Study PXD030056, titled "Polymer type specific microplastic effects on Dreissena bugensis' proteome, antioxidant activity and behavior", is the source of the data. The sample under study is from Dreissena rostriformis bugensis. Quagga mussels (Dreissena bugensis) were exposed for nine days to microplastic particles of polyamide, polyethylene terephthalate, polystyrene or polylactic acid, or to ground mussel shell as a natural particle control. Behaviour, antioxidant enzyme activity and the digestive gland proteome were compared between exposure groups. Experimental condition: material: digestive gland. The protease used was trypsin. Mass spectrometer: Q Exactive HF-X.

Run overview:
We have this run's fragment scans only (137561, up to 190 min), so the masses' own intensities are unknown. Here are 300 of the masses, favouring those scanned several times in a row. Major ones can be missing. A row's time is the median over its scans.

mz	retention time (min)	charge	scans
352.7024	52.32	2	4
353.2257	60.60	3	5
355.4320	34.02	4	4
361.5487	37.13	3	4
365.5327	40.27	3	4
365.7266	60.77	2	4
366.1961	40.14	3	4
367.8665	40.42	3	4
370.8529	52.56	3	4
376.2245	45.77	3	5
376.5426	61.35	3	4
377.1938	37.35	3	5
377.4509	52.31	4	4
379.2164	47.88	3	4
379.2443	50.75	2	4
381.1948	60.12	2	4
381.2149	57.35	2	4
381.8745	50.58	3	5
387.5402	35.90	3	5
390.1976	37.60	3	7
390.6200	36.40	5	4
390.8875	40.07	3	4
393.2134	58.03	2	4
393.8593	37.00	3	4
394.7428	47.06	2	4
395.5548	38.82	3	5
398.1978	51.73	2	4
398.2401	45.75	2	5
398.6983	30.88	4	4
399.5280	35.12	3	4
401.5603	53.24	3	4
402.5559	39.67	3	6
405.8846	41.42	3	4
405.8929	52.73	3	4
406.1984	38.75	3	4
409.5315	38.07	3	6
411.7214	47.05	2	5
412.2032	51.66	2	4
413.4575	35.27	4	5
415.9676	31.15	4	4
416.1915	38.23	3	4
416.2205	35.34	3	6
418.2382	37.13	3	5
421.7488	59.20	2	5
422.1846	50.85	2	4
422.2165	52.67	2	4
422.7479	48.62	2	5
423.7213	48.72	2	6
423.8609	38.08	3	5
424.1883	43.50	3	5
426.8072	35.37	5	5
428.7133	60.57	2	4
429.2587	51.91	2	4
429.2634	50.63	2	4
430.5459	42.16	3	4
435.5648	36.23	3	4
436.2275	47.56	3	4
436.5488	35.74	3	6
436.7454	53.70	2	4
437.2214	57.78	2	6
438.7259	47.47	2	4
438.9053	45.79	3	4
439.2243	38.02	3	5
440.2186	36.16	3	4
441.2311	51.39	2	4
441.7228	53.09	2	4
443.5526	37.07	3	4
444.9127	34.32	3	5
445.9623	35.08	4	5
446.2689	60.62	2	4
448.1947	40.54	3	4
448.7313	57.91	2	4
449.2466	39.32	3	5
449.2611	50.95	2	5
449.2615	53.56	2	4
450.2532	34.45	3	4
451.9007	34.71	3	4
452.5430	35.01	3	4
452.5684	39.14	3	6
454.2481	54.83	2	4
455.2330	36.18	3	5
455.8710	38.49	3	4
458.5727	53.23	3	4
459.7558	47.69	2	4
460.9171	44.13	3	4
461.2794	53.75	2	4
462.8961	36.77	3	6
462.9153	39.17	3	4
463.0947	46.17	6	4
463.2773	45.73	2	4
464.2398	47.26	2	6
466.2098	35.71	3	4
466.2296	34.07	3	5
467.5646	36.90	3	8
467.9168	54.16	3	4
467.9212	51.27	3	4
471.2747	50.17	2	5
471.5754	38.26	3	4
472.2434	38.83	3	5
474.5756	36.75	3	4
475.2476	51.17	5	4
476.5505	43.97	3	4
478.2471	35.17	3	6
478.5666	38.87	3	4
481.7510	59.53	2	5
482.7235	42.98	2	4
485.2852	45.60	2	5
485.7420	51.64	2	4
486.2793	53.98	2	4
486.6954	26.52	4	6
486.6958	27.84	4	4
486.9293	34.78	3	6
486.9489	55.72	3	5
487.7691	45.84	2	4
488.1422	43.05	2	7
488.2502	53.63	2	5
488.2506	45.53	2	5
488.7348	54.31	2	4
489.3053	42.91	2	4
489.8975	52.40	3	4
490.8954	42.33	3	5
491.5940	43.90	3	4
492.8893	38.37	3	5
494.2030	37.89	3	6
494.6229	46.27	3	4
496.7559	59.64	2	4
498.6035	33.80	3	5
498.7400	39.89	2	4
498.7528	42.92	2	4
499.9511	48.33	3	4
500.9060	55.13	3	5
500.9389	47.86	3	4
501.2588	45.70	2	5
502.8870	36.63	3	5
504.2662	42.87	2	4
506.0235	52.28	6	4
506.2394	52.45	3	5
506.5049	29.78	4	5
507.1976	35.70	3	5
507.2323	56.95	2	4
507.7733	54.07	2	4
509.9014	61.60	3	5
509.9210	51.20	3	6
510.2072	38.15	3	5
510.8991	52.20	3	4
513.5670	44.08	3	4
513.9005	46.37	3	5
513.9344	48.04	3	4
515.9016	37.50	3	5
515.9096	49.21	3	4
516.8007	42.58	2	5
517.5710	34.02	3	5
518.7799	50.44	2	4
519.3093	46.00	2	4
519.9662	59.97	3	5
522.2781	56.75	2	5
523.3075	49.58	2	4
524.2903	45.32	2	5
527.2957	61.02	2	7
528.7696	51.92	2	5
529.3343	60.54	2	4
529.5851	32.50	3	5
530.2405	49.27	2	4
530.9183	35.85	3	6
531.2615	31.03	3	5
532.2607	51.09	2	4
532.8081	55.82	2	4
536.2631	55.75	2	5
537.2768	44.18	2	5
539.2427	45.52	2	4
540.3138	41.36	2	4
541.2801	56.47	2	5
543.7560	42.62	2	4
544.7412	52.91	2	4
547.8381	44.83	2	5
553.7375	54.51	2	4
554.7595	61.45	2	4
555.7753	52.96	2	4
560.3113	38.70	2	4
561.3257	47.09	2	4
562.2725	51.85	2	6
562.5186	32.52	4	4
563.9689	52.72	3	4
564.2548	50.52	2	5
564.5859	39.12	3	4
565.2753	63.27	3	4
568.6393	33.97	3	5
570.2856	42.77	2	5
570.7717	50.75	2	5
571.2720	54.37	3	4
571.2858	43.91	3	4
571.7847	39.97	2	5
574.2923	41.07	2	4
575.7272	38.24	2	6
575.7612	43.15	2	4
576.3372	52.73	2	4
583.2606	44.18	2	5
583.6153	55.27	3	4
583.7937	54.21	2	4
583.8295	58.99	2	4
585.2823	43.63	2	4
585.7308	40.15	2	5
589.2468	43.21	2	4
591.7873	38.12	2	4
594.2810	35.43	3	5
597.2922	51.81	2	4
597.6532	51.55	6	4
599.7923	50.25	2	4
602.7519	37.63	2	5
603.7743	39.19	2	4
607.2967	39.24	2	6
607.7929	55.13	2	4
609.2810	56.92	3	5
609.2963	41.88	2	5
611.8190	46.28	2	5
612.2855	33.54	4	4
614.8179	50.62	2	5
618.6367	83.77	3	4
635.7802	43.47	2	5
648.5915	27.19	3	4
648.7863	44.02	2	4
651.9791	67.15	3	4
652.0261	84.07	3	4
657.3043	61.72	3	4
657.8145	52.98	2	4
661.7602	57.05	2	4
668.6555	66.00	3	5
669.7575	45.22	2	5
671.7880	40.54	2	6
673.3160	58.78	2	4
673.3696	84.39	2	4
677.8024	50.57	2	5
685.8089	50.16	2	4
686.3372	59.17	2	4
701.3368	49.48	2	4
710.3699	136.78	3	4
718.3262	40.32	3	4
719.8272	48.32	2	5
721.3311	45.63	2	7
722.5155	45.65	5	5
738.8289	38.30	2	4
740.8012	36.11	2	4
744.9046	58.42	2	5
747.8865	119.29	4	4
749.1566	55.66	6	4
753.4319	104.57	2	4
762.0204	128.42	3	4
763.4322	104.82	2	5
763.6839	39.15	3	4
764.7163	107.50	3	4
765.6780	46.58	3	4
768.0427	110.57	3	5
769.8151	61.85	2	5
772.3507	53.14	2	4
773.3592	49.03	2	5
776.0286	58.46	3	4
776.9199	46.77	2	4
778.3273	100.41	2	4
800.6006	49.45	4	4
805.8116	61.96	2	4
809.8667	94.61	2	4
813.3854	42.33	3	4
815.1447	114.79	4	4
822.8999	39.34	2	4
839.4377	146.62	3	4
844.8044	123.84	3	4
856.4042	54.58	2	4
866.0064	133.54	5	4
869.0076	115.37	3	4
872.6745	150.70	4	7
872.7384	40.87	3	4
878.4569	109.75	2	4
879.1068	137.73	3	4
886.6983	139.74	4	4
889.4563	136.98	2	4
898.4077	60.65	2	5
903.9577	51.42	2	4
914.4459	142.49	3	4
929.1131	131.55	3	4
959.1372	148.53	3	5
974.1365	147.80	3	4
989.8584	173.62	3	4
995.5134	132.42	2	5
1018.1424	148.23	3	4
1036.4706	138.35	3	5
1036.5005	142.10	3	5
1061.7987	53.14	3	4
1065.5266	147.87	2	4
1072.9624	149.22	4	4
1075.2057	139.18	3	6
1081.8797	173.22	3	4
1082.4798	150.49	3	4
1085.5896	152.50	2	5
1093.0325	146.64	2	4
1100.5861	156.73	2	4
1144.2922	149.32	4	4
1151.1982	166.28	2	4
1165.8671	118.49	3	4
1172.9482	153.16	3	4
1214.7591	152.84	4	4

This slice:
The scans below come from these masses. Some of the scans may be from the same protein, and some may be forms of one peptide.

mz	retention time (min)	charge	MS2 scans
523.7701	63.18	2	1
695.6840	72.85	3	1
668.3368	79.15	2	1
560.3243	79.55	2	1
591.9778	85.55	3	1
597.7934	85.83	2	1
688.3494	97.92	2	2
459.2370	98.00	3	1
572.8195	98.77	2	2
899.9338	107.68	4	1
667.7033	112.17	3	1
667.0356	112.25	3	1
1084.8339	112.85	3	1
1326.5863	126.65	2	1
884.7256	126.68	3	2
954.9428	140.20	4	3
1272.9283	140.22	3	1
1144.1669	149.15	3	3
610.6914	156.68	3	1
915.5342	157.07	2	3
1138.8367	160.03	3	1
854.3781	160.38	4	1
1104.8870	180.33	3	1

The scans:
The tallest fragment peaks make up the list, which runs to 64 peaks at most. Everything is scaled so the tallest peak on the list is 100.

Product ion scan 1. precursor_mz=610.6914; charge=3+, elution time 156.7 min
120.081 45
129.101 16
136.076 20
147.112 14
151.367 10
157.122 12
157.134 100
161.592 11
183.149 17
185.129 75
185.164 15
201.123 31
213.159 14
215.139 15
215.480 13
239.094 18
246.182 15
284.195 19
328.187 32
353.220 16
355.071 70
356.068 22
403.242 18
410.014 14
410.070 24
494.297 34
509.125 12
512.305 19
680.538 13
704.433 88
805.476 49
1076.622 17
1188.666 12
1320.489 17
Call: AIVLDIEGTITPITFVK
Probability: 99%
Close rivals: none close
From: Enolase-phosphatase E1 (DPMN_088339, A0A9D4QWB2, Dreissena polymorpha)
Ion assignments: 147.11 -> y1, 246.18 -> y2, 494.30 -> y4, 704.43 -> y6, 805.48 -> y7, 403.24 -> y7++, 1076.62 -> y10, 185.13 -> b2, 284.20 -> b3, 512.31 -> b5, 129.10 -> y1-H2O, 1188.67 -> y11-NH3, 157.13 -> a2, 185.16 -> internal IV-CO, 213.16 -> internal IV, 215.14 -> internal TI, 328.19 -> internal VLD, 120.08 -> Imm-F

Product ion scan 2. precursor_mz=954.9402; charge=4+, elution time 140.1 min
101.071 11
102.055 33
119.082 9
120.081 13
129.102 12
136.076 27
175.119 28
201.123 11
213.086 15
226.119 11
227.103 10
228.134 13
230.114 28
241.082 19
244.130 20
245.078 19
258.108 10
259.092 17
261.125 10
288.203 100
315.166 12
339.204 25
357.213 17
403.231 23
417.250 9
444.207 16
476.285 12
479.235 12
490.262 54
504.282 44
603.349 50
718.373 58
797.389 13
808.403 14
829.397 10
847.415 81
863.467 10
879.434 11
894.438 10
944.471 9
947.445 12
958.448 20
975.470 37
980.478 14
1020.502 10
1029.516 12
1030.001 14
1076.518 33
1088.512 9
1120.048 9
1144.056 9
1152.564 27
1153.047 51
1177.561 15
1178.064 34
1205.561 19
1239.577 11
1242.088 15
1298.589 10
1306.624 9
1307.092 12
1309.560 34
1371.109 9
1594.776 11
Call: DKLFPYVTENIESHLTSTYDEEETQEDISDLR
Probability: 99%
Close rivals: none close
From: Enolase-phosphatase E1 (DPMN_088339, A0A9D4QWB2, Dreissena polymorpha)
Ion assignments: 175.12 -> y1, 288.20 -> y2, 403.23 -> y3, 490.26 -> y4, 603.35 -> y5, 718.37 -> y6, 847.42 -> y7, 975.47 -> y8, 1076.52 -> y9, 1205.56 -> y10, 244.13 -> b2, 357.21 -> b3, 504.28 -> b4, 863.47 -> b7, 944.47 -> b16++, 1120.05 -> b19++, 1177.56 -> b20++, 1242.09 -> b21++, 829.40 -> y7-H2O, 958.45 -> y8-NH3, 479.24 -> y8-H2O++, 226.12 -> b2-H2O, 227.10 -> b2-NH3, 339.20 -> b3-H2O, 1029.52 -> b18-H2O++, 1030.00 -> b18-NH3++, 476.29 -> a4, 201.12 -> internal VT, 228.13 -> internal NI, 230.11 -> internal TQ, 241.08 -> internal EE-H2O, 245.08 -> internal DE, 258.11 -> internal QE, 259.09 -> internal EE, 261.13 -> internal PY, 444.21 -> internal VTEN, 101.07 -> Imm-Q, 102.06 -> Imm-E, 120.08 -> Imm-F, 136.08 -> Imm-Y, 1178.06 -> b20++ isotope

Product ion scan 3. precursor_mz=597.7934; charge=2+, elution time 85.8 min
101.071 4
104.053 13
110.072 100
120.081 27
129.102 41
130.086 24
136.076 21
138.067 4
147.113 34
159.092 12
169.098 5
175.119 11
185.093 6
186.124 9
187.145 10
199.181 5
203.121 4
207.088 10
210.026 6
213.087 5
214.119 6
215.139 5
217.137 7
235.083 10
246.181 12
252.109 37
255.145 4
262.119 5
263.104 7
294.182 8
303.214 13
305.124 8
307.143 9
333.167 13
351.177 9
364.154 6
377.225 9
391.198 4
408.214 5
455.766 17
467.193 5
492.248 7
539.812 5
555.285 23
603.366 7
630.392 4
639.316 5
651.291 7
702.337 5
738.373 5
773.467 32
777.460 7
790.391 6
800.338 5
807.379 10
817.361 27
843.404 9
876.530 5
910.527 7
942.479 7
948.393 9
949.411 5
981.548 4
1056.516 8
Call: HNVGFFDMVK via the M+1 peak
Probability: 99%
Close rivals: none close
From: Uroporphyrinogen decarboxylase (DPMN_083574, A0A9D4BB84, Dreissena polymorpha)
Ion assignments: 147.11 -> y1, 246.18 -> y2, 377.23 -> y3, 492.25 -> y4, 639.32 -> y5, 843.40 -> y7, 942.48 -> y8, 1056.52 -> y9, 252.11 -> b2, 351.18 -> b3, 702.34 -> b6, 817.36 -> b7, 948.39 -> b8, 129.10 -> y1-H2O, 130.09 -> y1-NH3, 235.08 -> b2-NH3, 333.17 -> b3-H2O, 800.34 -> b7-NH3, 186.12 -> internal NV-CO, 214.12 -> internal NV, 263.10 -> internal FD, 467.19 -> internal GFFD, 104.05 -> Imm-M, 110.07 -> Imm-H, 120.08 -> Imm-F

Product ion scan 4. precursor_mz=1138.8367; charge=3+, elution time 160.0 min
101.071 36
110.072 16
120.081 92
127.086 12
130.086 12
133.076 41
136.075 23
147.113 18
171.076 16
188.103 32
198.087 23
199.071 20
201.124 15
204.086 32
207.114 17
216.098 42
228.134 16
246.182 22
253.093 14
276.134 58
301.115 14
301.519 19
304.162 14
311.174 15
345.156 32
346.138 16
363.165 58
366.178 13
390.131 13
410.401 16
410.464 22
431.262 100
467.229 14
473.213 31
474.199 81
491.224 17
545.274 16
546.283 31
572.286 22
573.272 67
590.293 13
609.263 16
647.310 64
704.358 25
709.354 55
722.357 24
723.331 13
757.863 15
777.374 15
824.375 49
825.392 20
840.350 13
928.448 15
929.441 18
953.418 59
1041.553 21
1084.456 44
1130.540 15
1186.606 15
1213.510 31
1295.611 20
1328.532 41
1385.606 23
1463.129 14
Call: QSFQVIENLHDLFGDDDLDEMEDYDGQVK
Probability: 99%
Close rivals: none close
From: Enolase-phosphatase E1 (DPMN_088339, A0A9D4QWB2, Dreissena polymorpha)
Ion assignments: 147.11 -> y1, 246.18 -> y2, 431.26 -> y4, 546.28 -> y5, 709.35 -> y6, 824.38 -> y7, 953.42 -> y8, 1084.46 -> y9, 1213.51 -> y10, 1328.53 -> y11, 216.10 -> b2, 363.17 -> b3, 491.22 -> b4, 590.29 -> b5, 130.09 -> y1-NH3, 198.09 -> b2-H2O, 199.07 -> b2-NH3, 345.16 -> b3-H2O, 346.14 -> b3-NH3, 473.21 -> b4-H2O, 474.20 -> b4-NH3, 572.29 -> b5-H2O, 573.27 -> b5-NH3, 928.45 -> b8-H2O, 929.44 -> b8-NH3, 1041.55 -> b9-H2O, 647.31 -> b11-H2O++, 704.36 -> b12-NH3++, 101.07 -> a1, 188.10 -> a2, 228.13 -> internal QV, 253.09 -> internal HD, 276.13 -> internal FQ, 301.12 -> internal DGQ, 366.18 -> internal LHD, 390.13 -> internal EME, 110.07 -> Imm-H, 120.08 -> Imm-F, 136.08 -> Imm-Y

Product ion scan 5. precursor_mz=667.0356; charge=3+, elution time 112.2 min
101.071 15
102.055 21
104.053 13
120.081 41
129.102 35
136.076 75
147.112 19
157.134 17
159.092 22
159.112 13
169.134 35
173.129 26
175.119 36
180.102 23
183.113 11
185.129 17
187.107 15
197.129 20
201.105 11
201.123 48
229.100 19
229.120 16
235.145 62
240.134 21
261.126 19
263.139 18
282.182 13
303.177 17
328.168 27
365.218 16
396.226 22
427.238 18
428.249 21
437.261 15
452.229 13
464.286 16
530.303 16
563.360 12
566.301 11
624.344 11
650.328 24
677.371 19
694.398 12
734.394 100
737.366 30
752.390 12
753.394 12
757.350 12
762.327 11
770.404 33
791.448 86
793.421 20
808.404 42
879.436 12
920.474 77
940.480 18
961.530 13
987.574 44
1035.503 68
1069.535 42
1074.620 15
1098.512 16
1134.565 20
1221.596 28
Call: EKLAEAQIEPVPMVVFAK
Probability: 90%
Close rivals: none close
From: Uroporphyrinogen decarboxylase (DPMN_083574, A0A9D4BB84, Dreissena polymorpha)
Ion assignments: 147.11 -> y1, 365.22 -> y3, 183.11 -> y3++, 464.29 -> y4, 563.36 -> y5, 282.18 -> y5++, 694.40 -> y6, 791.45 -> y7, 396.23 -> y7++, 987.57 -> y9, 770.40 -> b7, 129.10 -> y1-H2O, 201.12 -> y2-NH3, 677.37 -> y6-NH3, 240.13 -> b2-H2O, 624.34 -> b6-H2O, 752.39 -> b7-H2O, 102.06 -> a1, 328.17 -> internal VPM, 427.24 -> internal VPMV, 101.07 -> Imm-Q, 104.05 -> Imm-M, 120.08 -> Imm-F

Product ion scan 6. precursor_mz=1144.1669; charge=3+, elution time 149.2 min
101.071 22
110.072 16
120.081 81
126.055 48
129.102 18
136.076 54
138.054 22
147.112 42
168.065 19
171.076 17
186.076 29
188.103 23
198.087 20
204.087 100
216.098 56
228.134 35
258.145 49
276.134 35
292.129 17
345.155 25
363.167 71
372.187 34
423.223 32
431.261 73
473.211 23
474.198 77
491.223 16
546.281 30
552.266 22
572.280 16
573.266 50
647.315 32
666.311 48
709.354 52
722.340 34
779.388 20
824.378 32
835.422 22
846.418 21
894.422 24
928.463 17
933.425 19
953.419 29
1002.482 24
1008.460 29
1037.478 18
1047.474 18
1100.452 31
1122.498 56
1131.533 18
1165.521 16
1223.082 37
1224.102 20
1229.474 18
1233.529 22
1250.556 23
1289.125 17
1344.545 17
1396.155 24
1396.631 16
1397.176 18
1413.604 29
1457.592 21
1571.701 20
Relative to scan 4, this peptide measures about 15.99 Da heavier. The peaks in common include that scan's b3, b4, y1, y4, y5, y6, y7 and y8. Shifted by that mass: scan 4's y9 to 1100.45, y11 to 1344.55.
Call: QSFQVIENLHDLFGDDDLDEM[Oxidation]EDYDGQVK
Probability: 90%
Close rivals: none close
From: Enolase-phosphatase E1 (DPMN_088339, A0A9D4QWB2, Dreissena polymorpha)
Ion assignments: 147.11 -> y1, 431.26 -> y4, 546.28 -> y5, 709.35 -> y6, 824.38 -> y7, 953.42 -> y8, 1100.45 -> y9, 1344.55 -> y11, 1457.59 -> y12, 216.10 -> b2, 363.17 -> b3, 491.22 -> b4, 129.10 -> y1-H2O, 198.09 -> b2-H2O, 345.16 -> b3-H2O, 473.21 -> b4-H2O, 474.20 -> b4-NH3, 572.28 -> b5-H2O, 573.27 -> b5-NH3, 928.46 -> b8-H2O, 647.32 -> b11-H2O++, 101.07 -> a1, 188.10 -> a2, 228.13 -> internal QV, 276.13 -> internal FQ, 110.07 -> Imm-H, 120.08 -> Imm-F, 136.08 -> Imm-Y
Probable second peptide in the scan: SGINPFDSQETKPYKNDPEILAMTNLVSAYQNNDINEFEK (4+), giving 258.15 -> b3, 372.19 -> b4, 423.22 -> y3, 552.27 -> y4, 666.31 -> y5, 779.39 -> y6, 894.42 -> y7, 1008.46 -> y8, 1122.50 -> y9, 1250.56 -> y10, 1571.70 -> y13

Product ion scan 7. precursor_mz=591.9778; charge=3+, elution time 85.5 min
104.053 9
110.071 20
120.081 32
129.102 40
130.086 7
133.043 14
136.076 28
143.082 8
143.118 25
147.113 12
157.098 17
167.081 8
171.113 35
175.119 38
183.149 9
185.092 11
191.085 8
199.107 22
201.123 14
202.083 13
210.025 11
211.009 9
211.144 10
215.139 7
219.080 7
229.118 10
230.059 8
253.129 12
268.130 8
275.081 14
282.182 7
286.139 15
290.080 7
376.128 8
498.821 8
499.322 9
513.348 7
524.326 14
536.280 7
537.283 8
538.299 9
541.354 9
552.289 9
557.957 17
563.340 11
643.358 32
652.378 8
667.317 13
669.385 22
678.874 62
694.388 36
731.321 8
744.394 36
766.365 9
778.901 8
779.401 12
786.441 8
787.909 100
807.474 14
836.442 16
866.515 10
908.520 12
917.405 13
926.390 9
Call: TPSMAC[Carbamidomethyl]EITLQPLRR via the M+1 peak
Probability: 99%
Close rivals: none close
From: Uroporphyrinogen decarboxylase (DPMN_083574, A0A9D4BB84, Dreissena polymorpha)
Ion assignments: 175.12 -> y1, 541.35 -> y4, 498.82 -> y8++, 563.34 -> y9++, 643.36 -> y10++, 678.87 -> y11++, 744.39 -> y12++, 787.91 -> y13++, 836.44 -> y14++, 557.96 -> y14+++, 199.11 -> b2, 286.14 -> b3, 524.33 -> y4-NH3, 866.52 -> y7-NH3, 778.90 -> y13-H2O++, 779.40 -> y13-NH3++, 268.13 -> b3-H2O, 171.11 -> a2, 157.10 -> internal PS-CO, 167.08 -> internal PS-H2O, 183.15 -> internal PL-CO, 185.09 -> internal PS, 191.09 -> internal SM-CO, 211.14 -> internal PL, 215.14 -> internal IT, 219.08 -> internal SM, 290.08 -> internal C[Carbamidomethyl]E, 104.05 -> Imm-M, 133.04 -> Imm-C(cam), 499.32 -> y8++ isotope

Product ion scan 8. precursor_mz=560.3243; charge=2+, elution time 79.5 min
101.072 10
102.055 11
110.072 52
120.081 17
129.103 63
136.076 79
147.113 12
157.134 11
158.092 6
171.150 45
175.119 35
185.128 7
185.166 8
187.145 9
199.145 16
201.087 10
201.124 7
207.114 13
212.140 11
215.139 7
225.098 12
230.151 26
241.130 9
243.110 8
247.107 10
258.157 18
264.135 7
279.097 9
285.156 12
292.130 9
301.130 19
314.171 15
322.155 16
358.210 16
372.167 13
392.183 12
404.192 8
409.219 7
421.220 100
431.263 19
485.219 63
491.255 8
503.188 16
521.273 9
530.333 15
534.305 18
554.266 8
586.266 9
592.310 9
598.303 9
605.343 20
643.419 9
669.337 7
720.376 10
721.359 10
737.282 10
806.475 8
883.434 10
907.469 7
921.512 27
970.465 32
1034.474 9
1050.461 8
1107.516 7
Call: VVDYLVGQVK
Probability: 99%
Close rivals: none close
From: Uroporphyrinogen decarboxylase (DPMN_083574, A0A9D4BB84, Dreissena polymorpha)
Ion assignments: 147.11 -> y1, 431.26 -> y4, 530.33 -> y5, 643.42 -> y6, 806.48 -> y7, 921.51 -> y8, 199.15 -> b2, 314.17 -> b3, 129.10 -> y1-H2O, 171.15 -> a2, 285.16 -> internal VGQ, 392.18 -> internal DYL, 491.26 -> internal VDYL, 101.07 -> Imm-Q, 136.08 -> Imm-Y

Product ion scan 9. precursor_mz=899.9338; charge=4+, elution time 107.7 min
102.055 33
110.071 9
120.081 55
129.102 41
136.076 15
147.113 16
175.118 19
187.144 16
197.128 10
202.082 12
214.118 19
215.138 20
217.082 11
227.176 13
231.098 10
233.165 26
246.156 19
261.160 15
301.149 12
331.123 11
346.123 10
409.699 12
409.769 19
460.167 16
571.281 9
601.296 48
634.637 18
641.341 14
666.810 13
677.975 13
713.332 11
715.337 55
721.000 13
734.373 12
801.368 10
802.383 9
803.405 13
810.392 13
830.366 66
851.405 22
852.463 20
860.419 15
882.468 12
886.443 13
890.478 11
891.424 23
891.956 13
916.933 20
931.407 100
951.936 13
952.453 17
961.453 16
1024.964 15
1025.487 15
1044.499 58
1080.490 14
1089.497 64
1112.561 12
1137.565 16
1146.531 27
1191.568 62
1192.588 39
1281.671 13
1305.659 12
Call: TIKTEIEKNC[Carbamidomethyl]EADSVNSEEILFLTDNPEEAR via the M+2 peak
Probability: 80%
Close rivals: none close
From: Enolase-phosphatase E1 (DPMN_088339, A0A9D4QWB2, Dreissena polymorpha), if the peptide is right
Ion assignments: 175.12 -> y1, 246.16 -> y2, 601.30 -> y5, 301.15 -> y5++, 715.34 -> y6, 830.37 -> y7, 931.41 -> y8, 1044.50 -> y9, 1191.57 -> y10, 215.14 -> b2, 810.39 -> b14++, 916.93 -> b16++, 1024.96 -> b18++, 1089.50 -> b19++, 197.13 -> b2-H2O, 801.37 -> b14-H2O++, 851.41 -> b15-NH3++, 951.94 -> b17-NH3++, 1080.49 -> b19-H2O++, 187.14 -> a2, 202.08 -> internal NS, 214.12 -> internal VN, 217.08 -> internal SE, 227.18 -> internal IL, 231.10 -> internal TE, 233.17 -> internal LF-CO, 261.16 -> internal LF, 331.12 -> internal NSE, 346.12 -> internal SEE, 460.17 -> internal NSEE, 102.06 -> Imm-E, 120.08 -> Imm-F

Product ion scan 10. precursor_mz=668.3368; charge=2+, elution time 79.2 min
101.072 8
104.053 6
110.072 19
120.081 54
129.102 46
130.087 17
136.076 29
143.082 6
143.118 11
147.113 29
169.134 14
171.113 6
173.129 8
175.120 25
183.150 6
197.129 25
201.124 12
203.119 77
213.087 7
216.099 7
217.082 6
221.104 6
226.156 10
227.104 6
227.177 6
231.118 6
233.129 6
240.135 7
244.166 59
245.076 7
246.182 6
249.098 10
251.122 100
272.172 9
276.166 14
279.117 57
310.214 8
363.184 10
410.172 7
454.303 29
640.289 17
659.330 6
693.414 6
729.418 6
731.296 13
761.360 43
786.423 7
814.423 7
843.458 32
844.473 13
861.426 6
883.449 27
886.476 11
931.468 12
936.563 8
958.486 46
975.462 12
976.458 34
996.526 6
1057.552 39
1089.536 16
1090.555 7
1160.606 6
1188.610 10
Call: FMVDGGSSTPLPK
Probability: 99%
Close rivals: none close
From: Uroporphyrinogen decarboxylase (DPMN_083574, A0A9D4BB84, Dreissena polymorpha)
Ion assignments: 147.11 -> y1, 244.17 -> y2, 454.30 -> y4, 729.42 -> y7, 843.46 -> y9, 958.49 -> y10, 1057.55 -> y11, 279.12 -> b2, 129.10 -> y1-H2O, 130.09 -> y1-NH3, 226.16 -> y2-H2O, 251.12 -> a2, 659.33 -> p-H2O++, 231.12 -> internal MV, 104.05 -> Imm-M, 120.08 -> Imm-F

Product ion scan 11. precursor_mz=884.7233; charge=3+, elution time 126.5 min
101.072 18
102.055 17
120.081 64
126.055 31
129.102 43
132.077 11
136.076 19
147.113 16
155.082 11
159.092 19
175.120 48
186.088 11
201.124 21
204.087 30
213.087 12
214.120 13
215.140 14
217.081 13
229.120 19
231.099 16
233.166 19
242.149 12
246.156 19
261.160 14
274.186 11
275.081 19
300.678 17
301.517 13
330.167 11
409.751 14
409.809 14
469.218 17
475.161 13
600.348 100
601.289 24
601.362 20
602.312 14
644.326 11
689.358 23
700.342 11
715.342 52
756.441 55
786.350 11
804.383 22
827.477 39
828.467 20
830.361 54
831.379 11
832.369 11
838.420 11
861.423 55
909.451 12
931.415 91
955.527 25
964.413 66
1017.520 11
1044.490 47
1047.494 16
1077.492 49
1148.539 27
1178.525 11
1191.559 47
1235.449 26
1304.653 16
Call: NC[Carbamidomethyl]EADSVNSEEILFLTDNPEEAR
Probability: 90%
Close rivals: none close
From: Enolase-phosphatase E1 (DPMN_088339, A0A9D4QWB2, Dreissena polymorpha)
Ion assignments: 175.12 -> y1, 246.16 -> y2, 601.29 -> y5, 715.34 -> y6, 830.36 -> y7, 931.42 -> y8, 1044.49 -> y9, 1191.56 -> y10, 1304.65 -> y11, 838.42 -> y14++, 275.08 -> b2, 475.16 -> b4, 1235.45 -> b11, 644.33 -> y11-NH3++, 330.17 -> internal LTD, 102.06 -> Imm-E, 120.08 -> Imm-F

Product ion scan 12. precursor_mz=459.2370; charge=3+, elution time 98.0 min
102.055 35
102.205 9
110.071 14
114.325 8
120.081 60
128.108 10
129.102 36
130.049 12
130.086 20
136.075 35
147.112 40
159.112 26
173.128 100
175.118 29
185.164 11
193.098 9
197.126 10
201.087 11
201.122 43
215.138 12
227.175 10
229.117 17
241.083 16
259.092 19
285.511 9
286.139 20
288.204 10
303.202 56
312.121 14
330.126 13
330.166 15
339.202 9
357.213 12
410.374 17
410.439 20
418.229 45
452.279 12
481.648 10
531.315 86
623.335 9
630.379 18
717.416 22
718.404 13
Call: SLEEAESVLDGVK
Probability: 99%
Close rivals: none close
From: Enolase-phosphatase E1 (DPMN_088339, A0A9D4QWB2, Dreissena polymorpha)
Ion assignments: 147.11 -> y1, 303.20 -> y3, 418.23 -> y4, 531.32 -> y5, 630.38 -> y6, 717.42 -> y7, 201.12 -> b2, 330.17 -> b3, 129.10 -> y1-H2O, 130.09 -> y1-NH3, 173.13 -> a2, 201.09 -> internal EA, 229.12 -> internal LD, 241.08 -> internal EE-H2O, 259.09 -> internal EE, 286.14 -> internal LDG, 102.06 -> Imm-E

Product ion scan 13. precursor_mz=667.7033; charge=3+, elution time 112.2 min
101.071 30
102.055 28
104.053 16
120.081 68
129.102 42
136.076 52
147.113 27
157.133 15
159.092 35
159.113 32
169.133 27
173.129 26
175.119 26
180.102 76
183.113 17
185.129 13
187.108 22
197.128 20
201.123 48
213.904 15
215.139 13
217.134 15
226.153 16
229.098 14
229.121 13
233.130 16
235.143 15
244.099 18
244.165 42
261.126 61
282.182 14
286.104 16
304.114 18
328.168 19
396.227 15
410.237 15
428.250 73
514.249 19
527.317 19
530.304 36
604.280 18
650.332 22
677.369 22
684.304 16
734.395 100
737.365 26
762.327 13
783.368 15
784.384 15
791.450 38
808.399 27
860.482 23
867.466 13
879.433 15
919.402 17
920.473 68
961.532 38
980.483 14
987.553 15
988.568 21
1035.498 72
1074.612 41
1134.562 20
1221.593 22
Call: EKLAEAQIEPVPMVVFAK via the M+2 peak
Probability: 40%
Close rivals: none close
From: Uroporphyrinogen decarboxylase (DPMN_083574, A0A9D4BB84, Dreissena polymorpha), if the peptide is right
Ion assignments: 147.11 -> y1, 183.11 -> y3++, 282.18 -> y5++, 791.45 -> y7, 396.23 -> y7++, 129.10 -> y1-H2O, 201.12 -> y2-NH3, 677.37 -> y6-NH3, 102.06 -> a1, 101.07 -> Imm-Q, 104.05 -> Imm-M, 120.08 -> Imm-F

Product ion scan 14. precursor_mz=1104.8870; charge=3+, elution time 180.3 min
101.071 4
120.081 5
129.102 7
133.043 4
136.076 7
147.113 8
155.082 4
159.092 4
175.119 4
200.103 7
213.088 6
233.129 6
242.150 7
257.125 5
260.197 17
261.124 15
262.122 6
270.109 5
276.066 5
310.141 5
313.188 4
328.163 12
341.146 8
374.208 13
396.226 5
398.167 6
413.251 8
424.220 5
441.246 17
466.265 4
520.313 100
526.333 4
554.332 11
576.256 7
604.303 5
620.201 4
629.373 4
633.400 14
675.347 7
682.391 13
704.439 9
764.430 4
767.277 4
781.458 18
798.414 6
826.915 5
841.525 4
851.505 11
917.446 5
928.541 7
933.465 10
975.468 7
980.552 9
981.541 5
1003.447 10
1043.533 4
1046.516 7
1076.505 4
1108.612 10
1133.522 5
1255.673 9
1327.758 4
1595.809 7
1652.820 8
Call: AGAQILQVFDSC[Carbamidomethyl]AGELGPDQFQEFALPYLK
Probability: 90%
Close rivals: none close
From: Uroporphyrinogen decarboxylase (DPMN_083574, A0A9D4BB84, Dreissena polymorpha)
Ion assignments: 147.11 -> y1, 260.20 -> y2, 520.31 -> y4, 633.40 -> y5, 704.44 -> y6, 851.51 -> y7, 980.55 -> y8, 1108.61 -> y9, 1255.67 -> y10, 1595.81 -> y13, 798.41 -> y13++, 1652.82 -> y14, 826.92 -> y14++, 200.10 -> b3, 328.16 -> b4, 441.25 -> b5, 554.33 -> b6, 682.39 -> b7, 781.46 -> b8, 928.54 -> b9, 129.10 -> y1-H2O, 424.22 -> b5-NH3, 764.43 -> b8-NH3, 101.07 -> a2, 413.25 -> a5, 526.33 -> a6, 155.08 -> internal GP, 213.09 -> internal PD, 233.13 -> internal PY-CO, 242.15 -> internal QI, 257.13 -> internal GAQ, 261.12 -> internal PY, 270.11 -> internal GPD, 313.19 -> internal AQI, 341.15 -> internal PDQ, 374.21 -> internal LPY, 398.17 -> internal GPDQ, 120.08 -> Imm-F, 133.04 -> Imm-C(cam), 136.08 -> Imm-Y

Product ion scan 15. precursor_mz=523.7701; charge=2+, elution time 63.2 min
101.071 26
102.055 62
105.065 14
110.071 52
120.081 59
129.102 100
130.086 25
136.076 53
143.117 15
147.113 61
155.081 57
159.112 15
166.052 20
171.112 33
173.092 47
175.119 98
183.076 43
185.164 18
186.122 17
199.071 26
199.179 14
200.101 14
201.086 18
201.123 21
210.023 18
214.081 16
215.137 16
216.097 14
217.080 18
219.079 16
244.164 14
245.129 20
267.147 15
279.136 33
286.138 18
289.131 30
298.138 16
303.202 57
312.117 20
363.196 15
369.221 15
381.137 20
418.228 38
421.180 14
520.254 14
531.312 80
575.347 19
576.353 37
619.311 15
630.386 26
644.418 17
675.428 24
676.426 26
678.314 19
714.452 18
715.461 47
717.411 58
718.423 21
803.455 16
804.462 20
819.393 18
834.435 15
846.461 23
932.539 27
Against scan 12, this peptide measures about 329.16 Da lighter. The peaks in common include scan 12's y1, y3, y4, y5, y6 and y7.
Call: EAESVLDGVK
Probability: 99%
Close rivals: none close
From: Enolase-phosphatase E1 (DPMN_088339, A0A9D4QWB2, Dreissena polymorpha)
Ion assignments: 147.11 -> y1, 303.20 -> y3, 418.23 -> y4, 531.31 -> y5, 630.39 -> y6, 717.41 -> y7, 846.46 -> y8, 201.09 -> b2, 129.10 -> y1-H2O, 130.09 -> y1-NH3, 183.08 -> b2-H2O, 312.12 -> b3-H2O, 102.06 -> a1, 173.09 -> a2, 286.14 -> internal LDG

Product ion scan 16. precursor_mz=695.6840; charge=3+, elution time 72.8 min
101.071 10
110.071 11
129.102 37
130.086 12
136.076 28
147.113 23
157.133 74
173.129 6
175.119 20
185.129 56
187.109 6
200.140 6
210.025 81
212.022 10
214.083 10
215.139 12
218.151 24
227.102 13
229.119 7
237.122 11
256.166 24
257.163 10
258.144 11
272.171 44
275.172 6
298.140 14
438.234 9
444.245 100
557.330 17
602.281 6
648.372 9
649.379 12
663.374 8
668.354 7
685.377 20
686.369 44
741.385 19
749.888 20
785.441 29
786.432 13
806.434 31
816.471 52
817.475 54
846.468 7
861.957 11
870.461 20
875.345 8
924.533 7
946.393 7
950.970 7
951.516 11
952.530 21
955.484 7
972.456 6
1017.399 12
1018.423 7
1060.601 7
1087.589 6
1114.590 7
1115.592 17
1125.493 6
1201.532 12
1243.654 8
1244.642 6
Call: ALAASDKENGEDVVEIPEAK
Probability: 90%
Close rivals: none close
From: Enolase-phosphatase E1 (DPMN_088339, A0A9D4QWB2, Dreissena polymorpha)
Ion assignments: 147.11 -> y1, 218.15 -> y2, 444.25 -> y4, 557.33 -> y5, 686.37 -> y6, 785.44 -> y7, 185.13 -> b2, 256.17 -> b3, 1201.53 -> b12, 129.10 -> y1-H2O, 130.09 -> y1-NH3, 200.14 -> y2-H2O, 157.13 -> a2, 298.14 -> internal PEA

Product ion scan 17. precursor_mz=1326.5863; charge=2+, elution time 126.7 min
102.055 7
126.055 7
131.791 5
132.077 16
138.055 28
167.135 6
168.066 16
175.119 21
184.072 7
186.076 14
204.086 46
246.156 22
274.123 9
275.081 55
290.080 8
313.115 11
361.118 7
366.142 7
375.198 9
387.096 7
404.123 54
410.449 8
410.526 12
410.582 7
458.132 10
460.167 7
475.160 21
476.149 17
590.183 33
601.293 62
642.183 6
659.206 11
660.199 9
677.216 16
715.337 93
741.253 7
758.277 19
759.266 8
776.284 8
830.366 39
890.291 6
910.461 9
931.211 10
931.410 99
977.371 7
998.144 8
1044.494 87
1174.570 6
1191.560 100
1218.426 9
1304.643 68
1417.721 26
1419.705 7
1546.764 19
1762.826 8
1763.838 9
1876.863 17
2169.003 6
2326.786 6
Same neutral mass as scan 11, in a different charge state and at about the same time. Recurring here: scan 11's y2, y5, y6, y7, y8, y9, y10 and y11.
Call: NC[Carbamidomethyl]EADSVNSEEILFLTDNPEEAR
Probability: 99%
Close rivals: none close
From: Enolase-phosphatase E1 (DPMN_088339, A0A9D4QWB2, Dreissena polymorpha)
Ion assignments: 175.12 -> y1, 246.16 -> y2, 375.20 -> y3, 601.29 -> y5, 715.34 -> y6, 830.37 -> y7, 931.41 -> y8, 1044.49 -> y9, 1191.56 -> y10, 1304.64 -> y11, 1417.72 -> y12, 1546.76 -> y13, 1762.83 -> y15, 1876.86 -> y16, 275.08 -> b2, 404.12 -> b3, 475.16 -> b4, 590.18 -> b5, 677.22 -> b6, 776.28 -> b7, 977.37 -> b9, 387.10 -> b3-NH3, 458.13 -> b4-NH3, 659.21 -> b6-H2O, 660.20 -> b6-NH3, 758.28 -> b7-H2O, 759.27 -> b7-NH3, 1218.43 -> b11-NH3, 290.08 -> internal C[Carbamidomethyl]E, 361.12 -> internal C[Carbamidomethyl]EA, 460.17 -> internal NSEE, 102.06 -> Imm-E, 1763.84 -> y15 isotope

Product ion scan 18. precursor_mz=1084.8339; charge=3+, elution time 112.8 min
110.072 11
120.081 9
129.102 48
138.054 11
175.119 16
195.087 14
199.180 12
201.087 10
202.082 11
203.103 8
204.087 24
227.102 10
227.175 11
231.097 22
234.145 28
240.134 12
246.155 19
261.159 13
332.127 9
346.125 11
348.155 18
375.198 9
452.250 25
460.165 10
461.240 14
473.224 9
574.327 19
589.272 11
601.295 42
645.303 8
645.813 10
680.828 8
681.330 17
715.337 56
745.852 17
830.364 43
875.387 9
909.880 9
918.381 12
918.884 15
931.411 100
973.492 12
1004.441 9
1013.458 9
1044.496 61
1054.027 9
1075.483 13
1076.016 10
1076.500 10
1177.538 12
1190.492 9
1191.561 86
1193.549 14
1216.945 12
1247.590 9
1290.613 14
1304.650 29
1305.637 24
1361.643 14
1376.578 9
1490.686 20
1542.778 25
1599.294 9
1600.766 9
Relative to scan 17, the neutral mass is about 600.32 Da heavier. Recurring here: scan 17's y3, y5, y6, y7, y8, y9, y10 and y11. Shifted by that mass: that scan's b2 to 875.39 (b7 here), b3 to 1004.44 (b8 here), b4 to 1075.48 (b9 here), b5 to 1190.49 (b10 here).
Call: TEIEKNC[Carbamidomethyl]EADSVNSEEILFLTDNPEEAR
Probability: 99%
Close rivals: none close
From: Enolase-phosphatase E1 (DPMN_088339, A0A9D4QWB2, Dreissena polymorpha)
Ion assignments: 175.12 -> y1, 246.16 -> y2, 375.20 -> y3, 601.30 -> y5, 715.34 -> y6, 830.36 -> y7, 931.41 -> y8, 1044.50 -> y9, 1191.56 -> y10, 1304.65 -> y11, 231.10 -> b2, 473.22 -> b4, 875.39 -> b7, 1004.44 -> b8, 1075.48 -> b9, 1190.49 -> b10, 918.38 -> b16++, 909.88 -> b16-NH3++, 203.10 -> a2, 199.18 -> internal IL-CO, 201.09 -> internal EA, 202.08 -> internal NS, 227.10 -> internal PE, 227.18 -> internal IL, 261.16 -> internal LF, 346.13 -> internal SEE, 460.17 -> internal NSEE, 120.08 -> Imm-F, 918.88 -> b16++ isotope

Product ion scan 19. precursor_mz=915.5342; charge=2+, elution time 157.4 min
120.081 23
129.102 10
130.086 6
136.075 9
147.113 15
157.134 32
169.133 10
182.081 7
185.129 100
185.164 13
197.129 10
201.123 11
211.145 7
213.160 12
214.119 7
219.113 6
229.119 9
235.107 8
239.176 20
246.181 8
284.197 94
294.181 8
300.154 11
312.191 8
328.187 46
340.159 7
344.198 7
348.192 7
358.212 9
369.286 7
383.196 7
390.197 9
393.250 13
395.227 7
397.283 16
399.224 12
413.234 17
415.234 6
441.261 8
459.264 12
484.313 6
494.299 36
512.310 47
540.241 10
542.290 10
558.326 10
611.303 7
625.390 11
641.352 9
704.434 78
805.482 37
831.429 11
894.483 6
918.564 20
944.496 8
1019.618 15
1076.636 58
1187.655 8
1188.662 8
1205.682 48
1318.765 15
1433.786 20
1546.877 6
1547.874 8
The same neutral mass as scan 1, at another charge. The peaks in common include that scan's b3, b5, y1, y2, y4, y6, y7 and y10.
Call: AIVLDIEGTITPITFVK
Probability: 99%
Close rivals: none close
From: Enolase-phosphatase E1 (DPMN_088339, A0A9D4QWB2, Dreissena polymorpha)
Ion assignments: 147.11 -> y1, 246.18 -> y2, 393.25 -> y3, 494.30 -> y4, 704.43 -> y6, 805.48 -> y7, 918.56 -> y8, 1019.62 -> y9, 1076.64 -> y10, 1205.68 -> y11, 1318.77 -> y12, 1433.79 -> y13, 1546.88 -> y14, 185.13 -> b2, 284.20 -> b3, 397.28 -> b4, 512.31 -> b5, 625.39 -> b6, 129.10 -> y1-H2O, 130.09 -> y1-NH3, 1188.66 -> y11-NH3, 157.13 -> a2, 369.29 -> a4, 484.31 -> a5, 185.16 -> internal IV-CO, 201.12 -> internal LD-CO, 211.15 -> internal PI, 213.16 -> internal IV, 229.12 -> internal LD, 294.18 -> internal ITP-H2O, 300.15 -> internal IEG, 312.19 -> internal ITP, 328.19 -> internal VLD, 348.19 -> internal TFV, 459.26 -> internal PITF, 558.33 -> internal PITFV, 120.08 -> Imm-F, 1547.87 -> y14 isotope

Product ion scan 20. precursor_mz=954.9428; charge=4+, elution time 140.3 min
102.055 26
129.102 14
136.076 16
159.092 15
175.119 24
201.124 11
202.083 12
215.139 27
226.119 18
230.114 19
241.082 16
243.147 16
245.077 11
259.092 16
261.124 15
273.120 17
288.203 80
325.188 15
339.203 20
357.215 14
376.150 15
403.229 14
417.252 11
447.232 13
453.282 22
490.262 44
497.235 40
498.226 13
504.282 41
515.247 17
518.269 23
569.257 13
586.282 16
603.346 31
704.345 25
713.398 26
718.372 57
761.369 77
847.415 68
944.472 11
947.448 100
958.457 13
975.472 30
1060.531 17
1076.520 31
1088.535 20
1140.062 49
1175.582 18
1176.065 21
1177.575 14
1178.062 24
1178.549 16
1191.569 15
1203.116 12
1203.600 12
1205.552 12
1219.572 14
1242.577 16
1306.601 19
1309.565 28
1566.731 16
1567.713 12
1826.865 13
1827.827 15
The same precursor as scan 2 and at about the same time. Shared peaks include that scan's y3, y4, y5, y6, y7, y8, y9 and y10.
Call: DKLFPYVTENIESHLTSTYDEEETQEDISDLR
Probability: 90%
Close rivals: none close
From: Enolase-phosphatase E1 (DPMN_088339, A0A9D4QWB2, Dreissena polymorpha)
Ion assignments: 175.12 -> y1, 288.20 -> y2, 403.23 -> y3, 490.26 -> y4, 603.35 -> y5, 718.37 -> y6, 847.42 -> y7, 975.47 -> y8, 1076.52 -> y9, 1205.55 -> y10, 357.22 -> b3, 504.28 -> b4, 944.47 -> b16++, 1177.58 -> b20++, 1306.60 -> b22++, 958.46 -> y8-NH3, 226.12 -> b2-H2O, 339.20 -> b3-H2O, 102.06 -> Imm-E, 136.08 -> Imm-Y

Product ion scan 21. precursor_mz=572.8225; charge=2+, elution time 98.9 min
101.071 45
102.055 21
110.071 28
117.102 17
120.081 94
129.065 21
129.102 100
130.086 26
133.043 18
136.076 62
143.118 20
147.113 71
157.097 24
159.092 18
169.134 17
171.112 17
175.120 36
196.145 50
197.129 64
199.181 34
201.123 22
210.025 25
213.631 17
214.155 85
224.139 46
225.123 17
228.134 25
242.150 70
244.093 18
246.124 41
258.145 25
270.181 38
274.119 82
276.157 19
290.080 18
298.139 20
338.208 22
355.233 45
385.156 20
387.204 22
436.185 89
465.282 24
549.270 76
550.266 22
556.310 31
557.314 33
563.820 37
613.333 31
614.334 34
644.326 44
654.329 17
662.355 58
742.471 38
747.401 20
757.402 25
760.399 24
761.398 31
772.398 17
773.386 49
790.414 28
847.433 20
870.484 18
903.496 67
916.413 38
Call: QLLQLLC[Carbamidomethyl]EK
Probability: 99%
Close rivals: none close
From: Uroporphyrinogen decarboxylase (DPMN_083574, A0A9D4BB84, Dreissena polymorpha)
Ion assignments: 147.11 -> y1, 276.16 -> y2, 436.19 -> y3, 549.27 -> y4, 662.36 -> y5, 790.41 -> y6, 903.50 -> y7, 242.15 -> b2, 355.23 -> b3, 129.10 -> y1-H2O, 130.09 -> y1-NH3, 258.15 -> y2-H2O, 772.40 -> y6-H2O, 773.39 -> y6-NH3, 224.14 -> b2-H2O, 225.12 -> b2-NH3, 338.21 -> b3-NH3, 465.28 -> b4-H2O, 101.07 -> a1, 214.16 -> a2, 563.82 -> p-H2O++, 274.12 -> internal LC[Carbamidomethyl], 290.08 -> internal C[Carbamidomethyl]E, 387.20 -> internal LLC[Carbamidomethyl], 102.06 -> Imm-E, 133.04 -> Imm-C(cam)

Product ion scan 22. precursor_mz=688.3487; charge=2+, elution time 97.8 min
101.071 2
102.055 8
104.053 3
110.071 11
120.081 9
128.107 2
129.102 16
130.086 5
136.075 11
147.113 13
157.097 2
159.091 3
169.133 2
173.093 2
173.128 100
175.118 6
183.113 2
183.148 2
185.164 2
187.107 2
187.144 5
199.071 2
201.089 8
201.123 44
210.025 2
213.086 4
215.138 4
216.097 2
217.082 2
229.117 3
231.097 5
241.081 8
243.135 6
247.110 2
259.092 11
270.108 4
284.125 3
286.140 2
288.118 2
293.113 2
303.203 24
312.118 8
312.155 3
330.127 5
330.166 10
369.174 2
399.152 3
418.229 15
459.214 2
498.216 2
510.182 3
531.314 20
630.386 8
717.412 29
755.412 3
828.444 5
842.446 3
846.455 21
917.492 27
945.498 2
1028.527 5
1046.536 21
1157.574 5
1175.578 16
Same neutral mass as scan 12, in a different charge state and at about the same time. Recurring here: scan 12's b2, b3, y1, y3, y4, y5, y6 and y7.
Call: SLEEAESVLDGVK
Probability: 99%
Close rivals: none close
From: Enolase-phosphatase E1 (DPMN_088339, A0A9D4QWB2, Dreissena polymorpha)
Ion assignments: 147.11 -> y1, 303.20 -> y3, 418.23 -> y4, 531.31 -> y5, 630.39 -> y6, 717.41 -> y7, 846.46 -> y8, 917.49 -> y9, 1046.54 -> y10, 1175.58 -> y11, 201.12 -> b2, 330.17 -> b3, 129.10 -> y1-H2O, 130.09 -> y1-NH3, 828.44 -> y8-H2O, 1028.53 -> y10-H2O, 1157.57 -> y11-H2O, 183.11 -> b2-H2O, 312.16 -> b3-H2O, 173.13 -> a2, 157.10 -> internal GV, 187.11 -> internal SV, 199.07 -> internal ES-H2O, 215.14 -> internal LE-CO, 217.08 -> internal ES, 229.12 -> internal LD, 231.10 -> internal EE-CO, 241.08 -> internal EE-H2O, 243.14 -> internal LE, 259.09 -> internal EE, 270.11 -> internal AES-H2O, 286.14 -> internal LDG, 288.12 -> internal AES, 312.12 -> internal EEA-H2O, 330.13 -> internal EEA, 102.06 -> Imm-E

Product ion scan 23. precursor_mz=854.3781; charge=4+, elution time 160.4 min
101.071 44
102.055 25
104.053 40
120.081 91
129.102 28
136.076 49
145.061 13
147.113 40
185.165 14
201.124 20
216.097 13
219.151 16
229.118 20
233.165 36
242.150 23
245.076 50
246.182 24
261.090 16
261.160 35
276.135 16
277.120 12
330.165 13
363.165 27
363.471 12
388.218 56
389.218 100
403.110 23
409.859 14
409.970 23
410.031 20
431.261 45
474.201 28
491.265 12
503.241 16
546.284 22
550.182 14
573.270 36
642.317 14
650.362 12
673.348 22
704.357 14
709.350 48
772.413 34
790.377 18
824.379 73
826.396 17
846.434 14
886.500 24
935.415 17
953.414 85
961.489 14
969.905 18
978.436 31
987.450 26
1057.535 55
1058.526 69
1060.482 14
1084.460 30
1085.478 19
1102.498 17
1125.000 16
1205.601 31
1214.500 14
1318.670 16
The same neutral mass as scan 4, at another charge and at about the same time. The peaks in common include that scan's y1, y2, y4, y5, y6, y7, y8 and y9.
Call: QSFQVIENLHDLFGDDDLDEMEDYDGQVK
Probability: 90%
Close rivals: none close
From: Enolase-phosphatase E1 (DPMN_088339, A0A9D4QWB2, Dreissena polymorpha)
Ion assignments: 147.11 -> y1, 246.18 -> y2, 431.26 -> y4, 546.28 -> y5, 709.35 -> y6, 824.38 -> y7, 953.41 -> y8, 1084.46 -> y9, 216.10 -> b2, 363.17 -> b3, 987.45 -> b17++, 129.10 -> y1-H2O, 935.42 -> y8-H2O, 474.20 -> b4-NH3, 573.27 -> b5-NH3, 978.44 -> b17-H2O++, 101.07 -> a1, 201.12 -> internal DL-CO, 229.12 -> internal DL, 233.17 -> internal LF-CO, 245.08 -> internal DE, 261.09 -> internal EM, 261.16 -> internal LF, 276.14 -> internal FQ, 403.11 -> internal GDDD, 102.06 -> Imm-E, 104.05 -> Imm-M, 120.08 -> Imm-F, 136.08 -> Imm-Y

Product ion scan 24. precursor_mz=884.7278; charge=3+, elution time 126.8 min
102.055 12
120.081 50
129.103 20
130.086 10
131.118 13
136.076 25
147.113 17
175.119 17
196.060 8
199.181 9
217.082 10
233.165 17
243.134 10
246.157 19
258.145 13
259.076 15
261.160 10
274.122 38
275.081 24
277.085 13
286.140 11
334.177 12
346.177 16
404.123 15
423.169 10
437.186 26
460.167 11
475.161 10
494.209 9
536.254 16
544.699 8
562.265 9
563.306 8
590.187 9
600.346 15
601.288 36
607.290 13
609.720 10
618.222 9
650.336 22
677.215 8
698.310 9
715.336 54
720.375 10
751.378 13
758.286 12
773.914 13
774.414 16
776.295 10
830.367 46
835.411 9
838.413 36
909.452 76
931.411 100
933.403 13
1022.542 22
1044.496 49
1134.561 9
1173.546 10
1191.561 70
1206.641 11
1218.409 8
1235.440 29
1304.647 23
Same neutral mass as scan 17, in a different charge state and at about the same time. Recurring here: that scan's y2, y5, y6, y7, y8, y9, y10 and y11.
Call: NC[Carbamidomethyl]EADSVNSEEILFLTDNPEEAR
Probability: 99%
Close rivals: none close
From: Enolase-phosphatase E1 (DPMN_088339, A0A9D4QWB2, Dreissena polymorpha)
Ion assignments: 175.12 -> y1, 246.16 -> y2, 601.29 -> y5, 715.34 -> y6, 830.37 -> y7, 931.41 -> y8, 1044.50 -> y9, 1191.56 -> y10, 1304.65 -> y11, 838.41 -> y14++, 275.08 -> b2, 404.12 -> b3, 475.16 -> b4, 590.19 -> b5, 677.22 -> b6, 776.30 -> b7, 1235.44 -> b11, 698.31 -> y6-NH3, 1173.55 -> y10-H2O, 758.29 -> b7-H2O, 1218.41 -> b11-NH3, 217.08 -> internal SE, 233.17 -> internal LF-CO, 243.13 -> internal EI, 261.16 -> internal LF, 460.17 -> internal NSEE, 102.06 -> Imm-E, 120.08 -> Imm-F
Probable second peptide in the scan: LC[Carbamidomethyl]YVALDFDQEM[Oxidation]QIASTSSSLEK (3+), giving 147.11 -> y1, 274.12 -> b2, 437.19 -> b3, 536.25 -> b4, 563.31 -> y5, 607.29 -> b5, 650.34 -> y6, 720.38 -> b6, 751.38 -> y7, 909.45 -> y9, 1022.54 -> y10

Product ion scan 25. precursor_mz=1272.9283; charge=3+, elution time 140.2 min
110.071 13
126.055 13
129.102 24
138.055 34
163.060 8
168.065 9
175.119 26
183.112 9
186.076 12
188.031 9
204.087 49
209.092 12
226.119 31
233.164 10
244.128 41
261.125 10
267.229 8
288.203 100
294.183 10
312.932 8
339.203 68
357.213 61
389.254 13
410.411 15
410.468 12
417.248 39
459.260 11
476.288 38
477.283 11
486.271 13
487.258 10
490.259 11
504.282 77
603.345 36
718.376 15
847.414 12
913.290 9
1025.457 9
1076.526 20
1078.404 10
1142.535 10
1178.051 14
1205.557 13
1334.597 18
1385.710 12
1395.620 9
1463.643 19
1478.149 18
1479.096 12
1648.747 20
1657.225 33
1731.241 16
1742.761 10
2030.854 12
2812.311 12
Same neutral mass as scan 20, in a different charge state and at about the same time. Shared peaks include that scan's y1, y2, y4, y5, y6, y7, y9 and y10.
Call: DKLFPYVTENIESHLTSTYDEEETQEDISDLR
Probability: 90%
Close rivals: none close
From: Enolase-phosphatase E1 (DPMN_088339, A0A9D4QWB2, Dreissena polymorpha)
Ion assignments: 175.12 -> y1, 288.20 -> y2, 490.26 -> y4, 603.35 -> y5, 718.38 -> y6, 847.41 -> y7, 1076.53 -> y9, 1205.56 -> y10, 1334.60 -> y11, 1463.64 -> y12, 2030.85 -> y17, 1657.23 -> y28++, 244.13 -> b2, 357.21 -> b3, 504.28 -> b4, 1648.75 -> y28-NH3++, 226.12 -> b2-H2O, 339.20 -> b3-H2O, 486.27 -> b4-H2O, 487.26 -> b4-NH3, 476.29 -> a4, 261.13 -> internal PY, 389.25 -> internal KLF, 110.07 -> Imm-H

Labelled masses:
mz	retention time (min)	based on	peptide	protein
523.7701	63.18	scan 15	EAESVLDGVK	Enolase-phosphatase E1 (A0A9D4QWB2)
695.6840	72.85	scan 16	ALAASDKENGEDVVEIPEAK	Enolase-phosphatase E1 (A0A9D4QWB2)
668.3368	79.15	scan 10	FMVDGGSSTPLPK	Uroporphyrinogen decarboxylase (A0A9D4BB84)
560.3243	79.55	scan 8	VVDYLVGQVK	Uroporphyrinogen decarboxylase (A0A9D4BB84)
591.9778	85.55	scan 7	TPSMAC[Carbamidomethyl]EITLQPLRR via the M+1 peak	Uroporphyrinogen decarboxylase (A0A9D4BB84)
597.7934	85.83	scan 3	HNVGFFDMVK via the M+1 peak	Uroporphyrinogen decarboxylase (A0A9D4BB84)
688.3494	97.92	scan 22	SLEEAESVLDGVK	Enolase-phosphatase E1 (A0A9D4QWB2)
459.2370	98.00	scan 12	SLEEAESVLDGVK	Enolase-phosphatase E1 (A0A9D4QWB2)
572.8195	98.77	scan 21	QLLQLLC[Carbamidomethyl]EK	Uroporphyrinogen decarboxylase (A0A9D4BB84)
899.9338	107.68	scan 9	TIKTEIEKNC[Carbamidomethyl]EADSVNSEEILFLTDNPEEAR via the M+2 peak (uncertain)	Enolase-phosphatase E1 (A0A9D4QWB2), if the peptide is right
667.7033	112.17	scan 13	EKLAEAQIEPVPMVVFAK via the M+2 peak (only a guess)	Uroporphyrinogen decarboxylase (A0A9D4BB84), if the peptide is right
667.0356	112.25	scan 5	EKLAEAQIEPVPMVVFAK	Uroporphyrinogen decarboxylase (A0A9D4BB84)
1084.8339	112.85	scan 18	TEIEKNC[Carbamidomethyl]EADSVNSEEILFLTDNPEEAR	Enolase-phosphatase E1 (A0A9D4QWB2)
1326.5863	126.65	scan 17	NC[Carbamidomethyl]EADSVNSEEILFLTDNPEEAR	Enolase-phosphatase E1 (A0A9D4QWB2)
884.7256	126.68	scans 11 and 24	NC[Carbamidomethyl]EADSVNSEEILFLTDNPEEAR	Enolase-phosphatase E1 (A0A9D4QWB2)
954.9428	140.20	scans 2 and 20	DKLFPYVTENIESHLTSTYDEEETQEDISDLR	Enolase-phosphatase E1 (A0A9D4QWB2)
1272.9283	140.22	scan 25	DKLFPYVTENIESHLTSTYDEEETQEDISDLR	Enolase-phosphatase E1 (A0A9D4QWB2)
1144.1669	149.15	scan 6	QSFQVIENLHDLFGDDDLDEM[Oxidation]EDYDGQVK	Enolase-phosphatase E1 (A0A9D4QWB2)
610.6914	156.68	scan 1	AIVLDIEGTITPITFVK	Enolase-phosphatase E1 (A0A9D4QWB2)
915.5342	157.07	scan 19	AIVLDIEGTITPITFVK	Enolase-phosphatase E1 (A0A9D4QWB2)
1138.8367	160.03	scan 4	QSFQVIENLHDLFGDDDLDEMEDYDGQVK	Enolase-phosphatase E1 (A0A9D4QWB2)
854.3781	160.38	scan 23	QSFQVIENLHDLFGDDDLDEMEDYDGQVK	Enolase-phosphatase E1 (A0A9D4QWB2)
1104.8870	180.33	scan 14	AGAQILQVFDSC[Carbamidomethyl]AGELGPDQFQEFALPYLK	Uroporphyrinogen decarboxylase (A0A9D4BB84)

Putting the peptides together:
- Scans 1, 2, 4, 6, 11, 12, 15, 16, 17, 18, 19, 20, 22, 23, 24 and 25: 8 peptides of Enolase-phosphatase E1 (DPMN_088339, A0A9D4QWB2, Dreissena polymorpha). These scans cover residues 9-90, 206-233 and 263-291 of its 338 residues. Scan 9 may belong here too.
- Scans 3, 5, 7, 8, 10, 14 and 21: 7 peptides of Uroporphyrinogen decarboxylase (DPMN_083574, A0A9D4BB84, Dreissena polymorpha). These scans cover residues 85-109, 198-210, 224-272 and 280-297 of its 402 residues. Scan 13 may belong here too.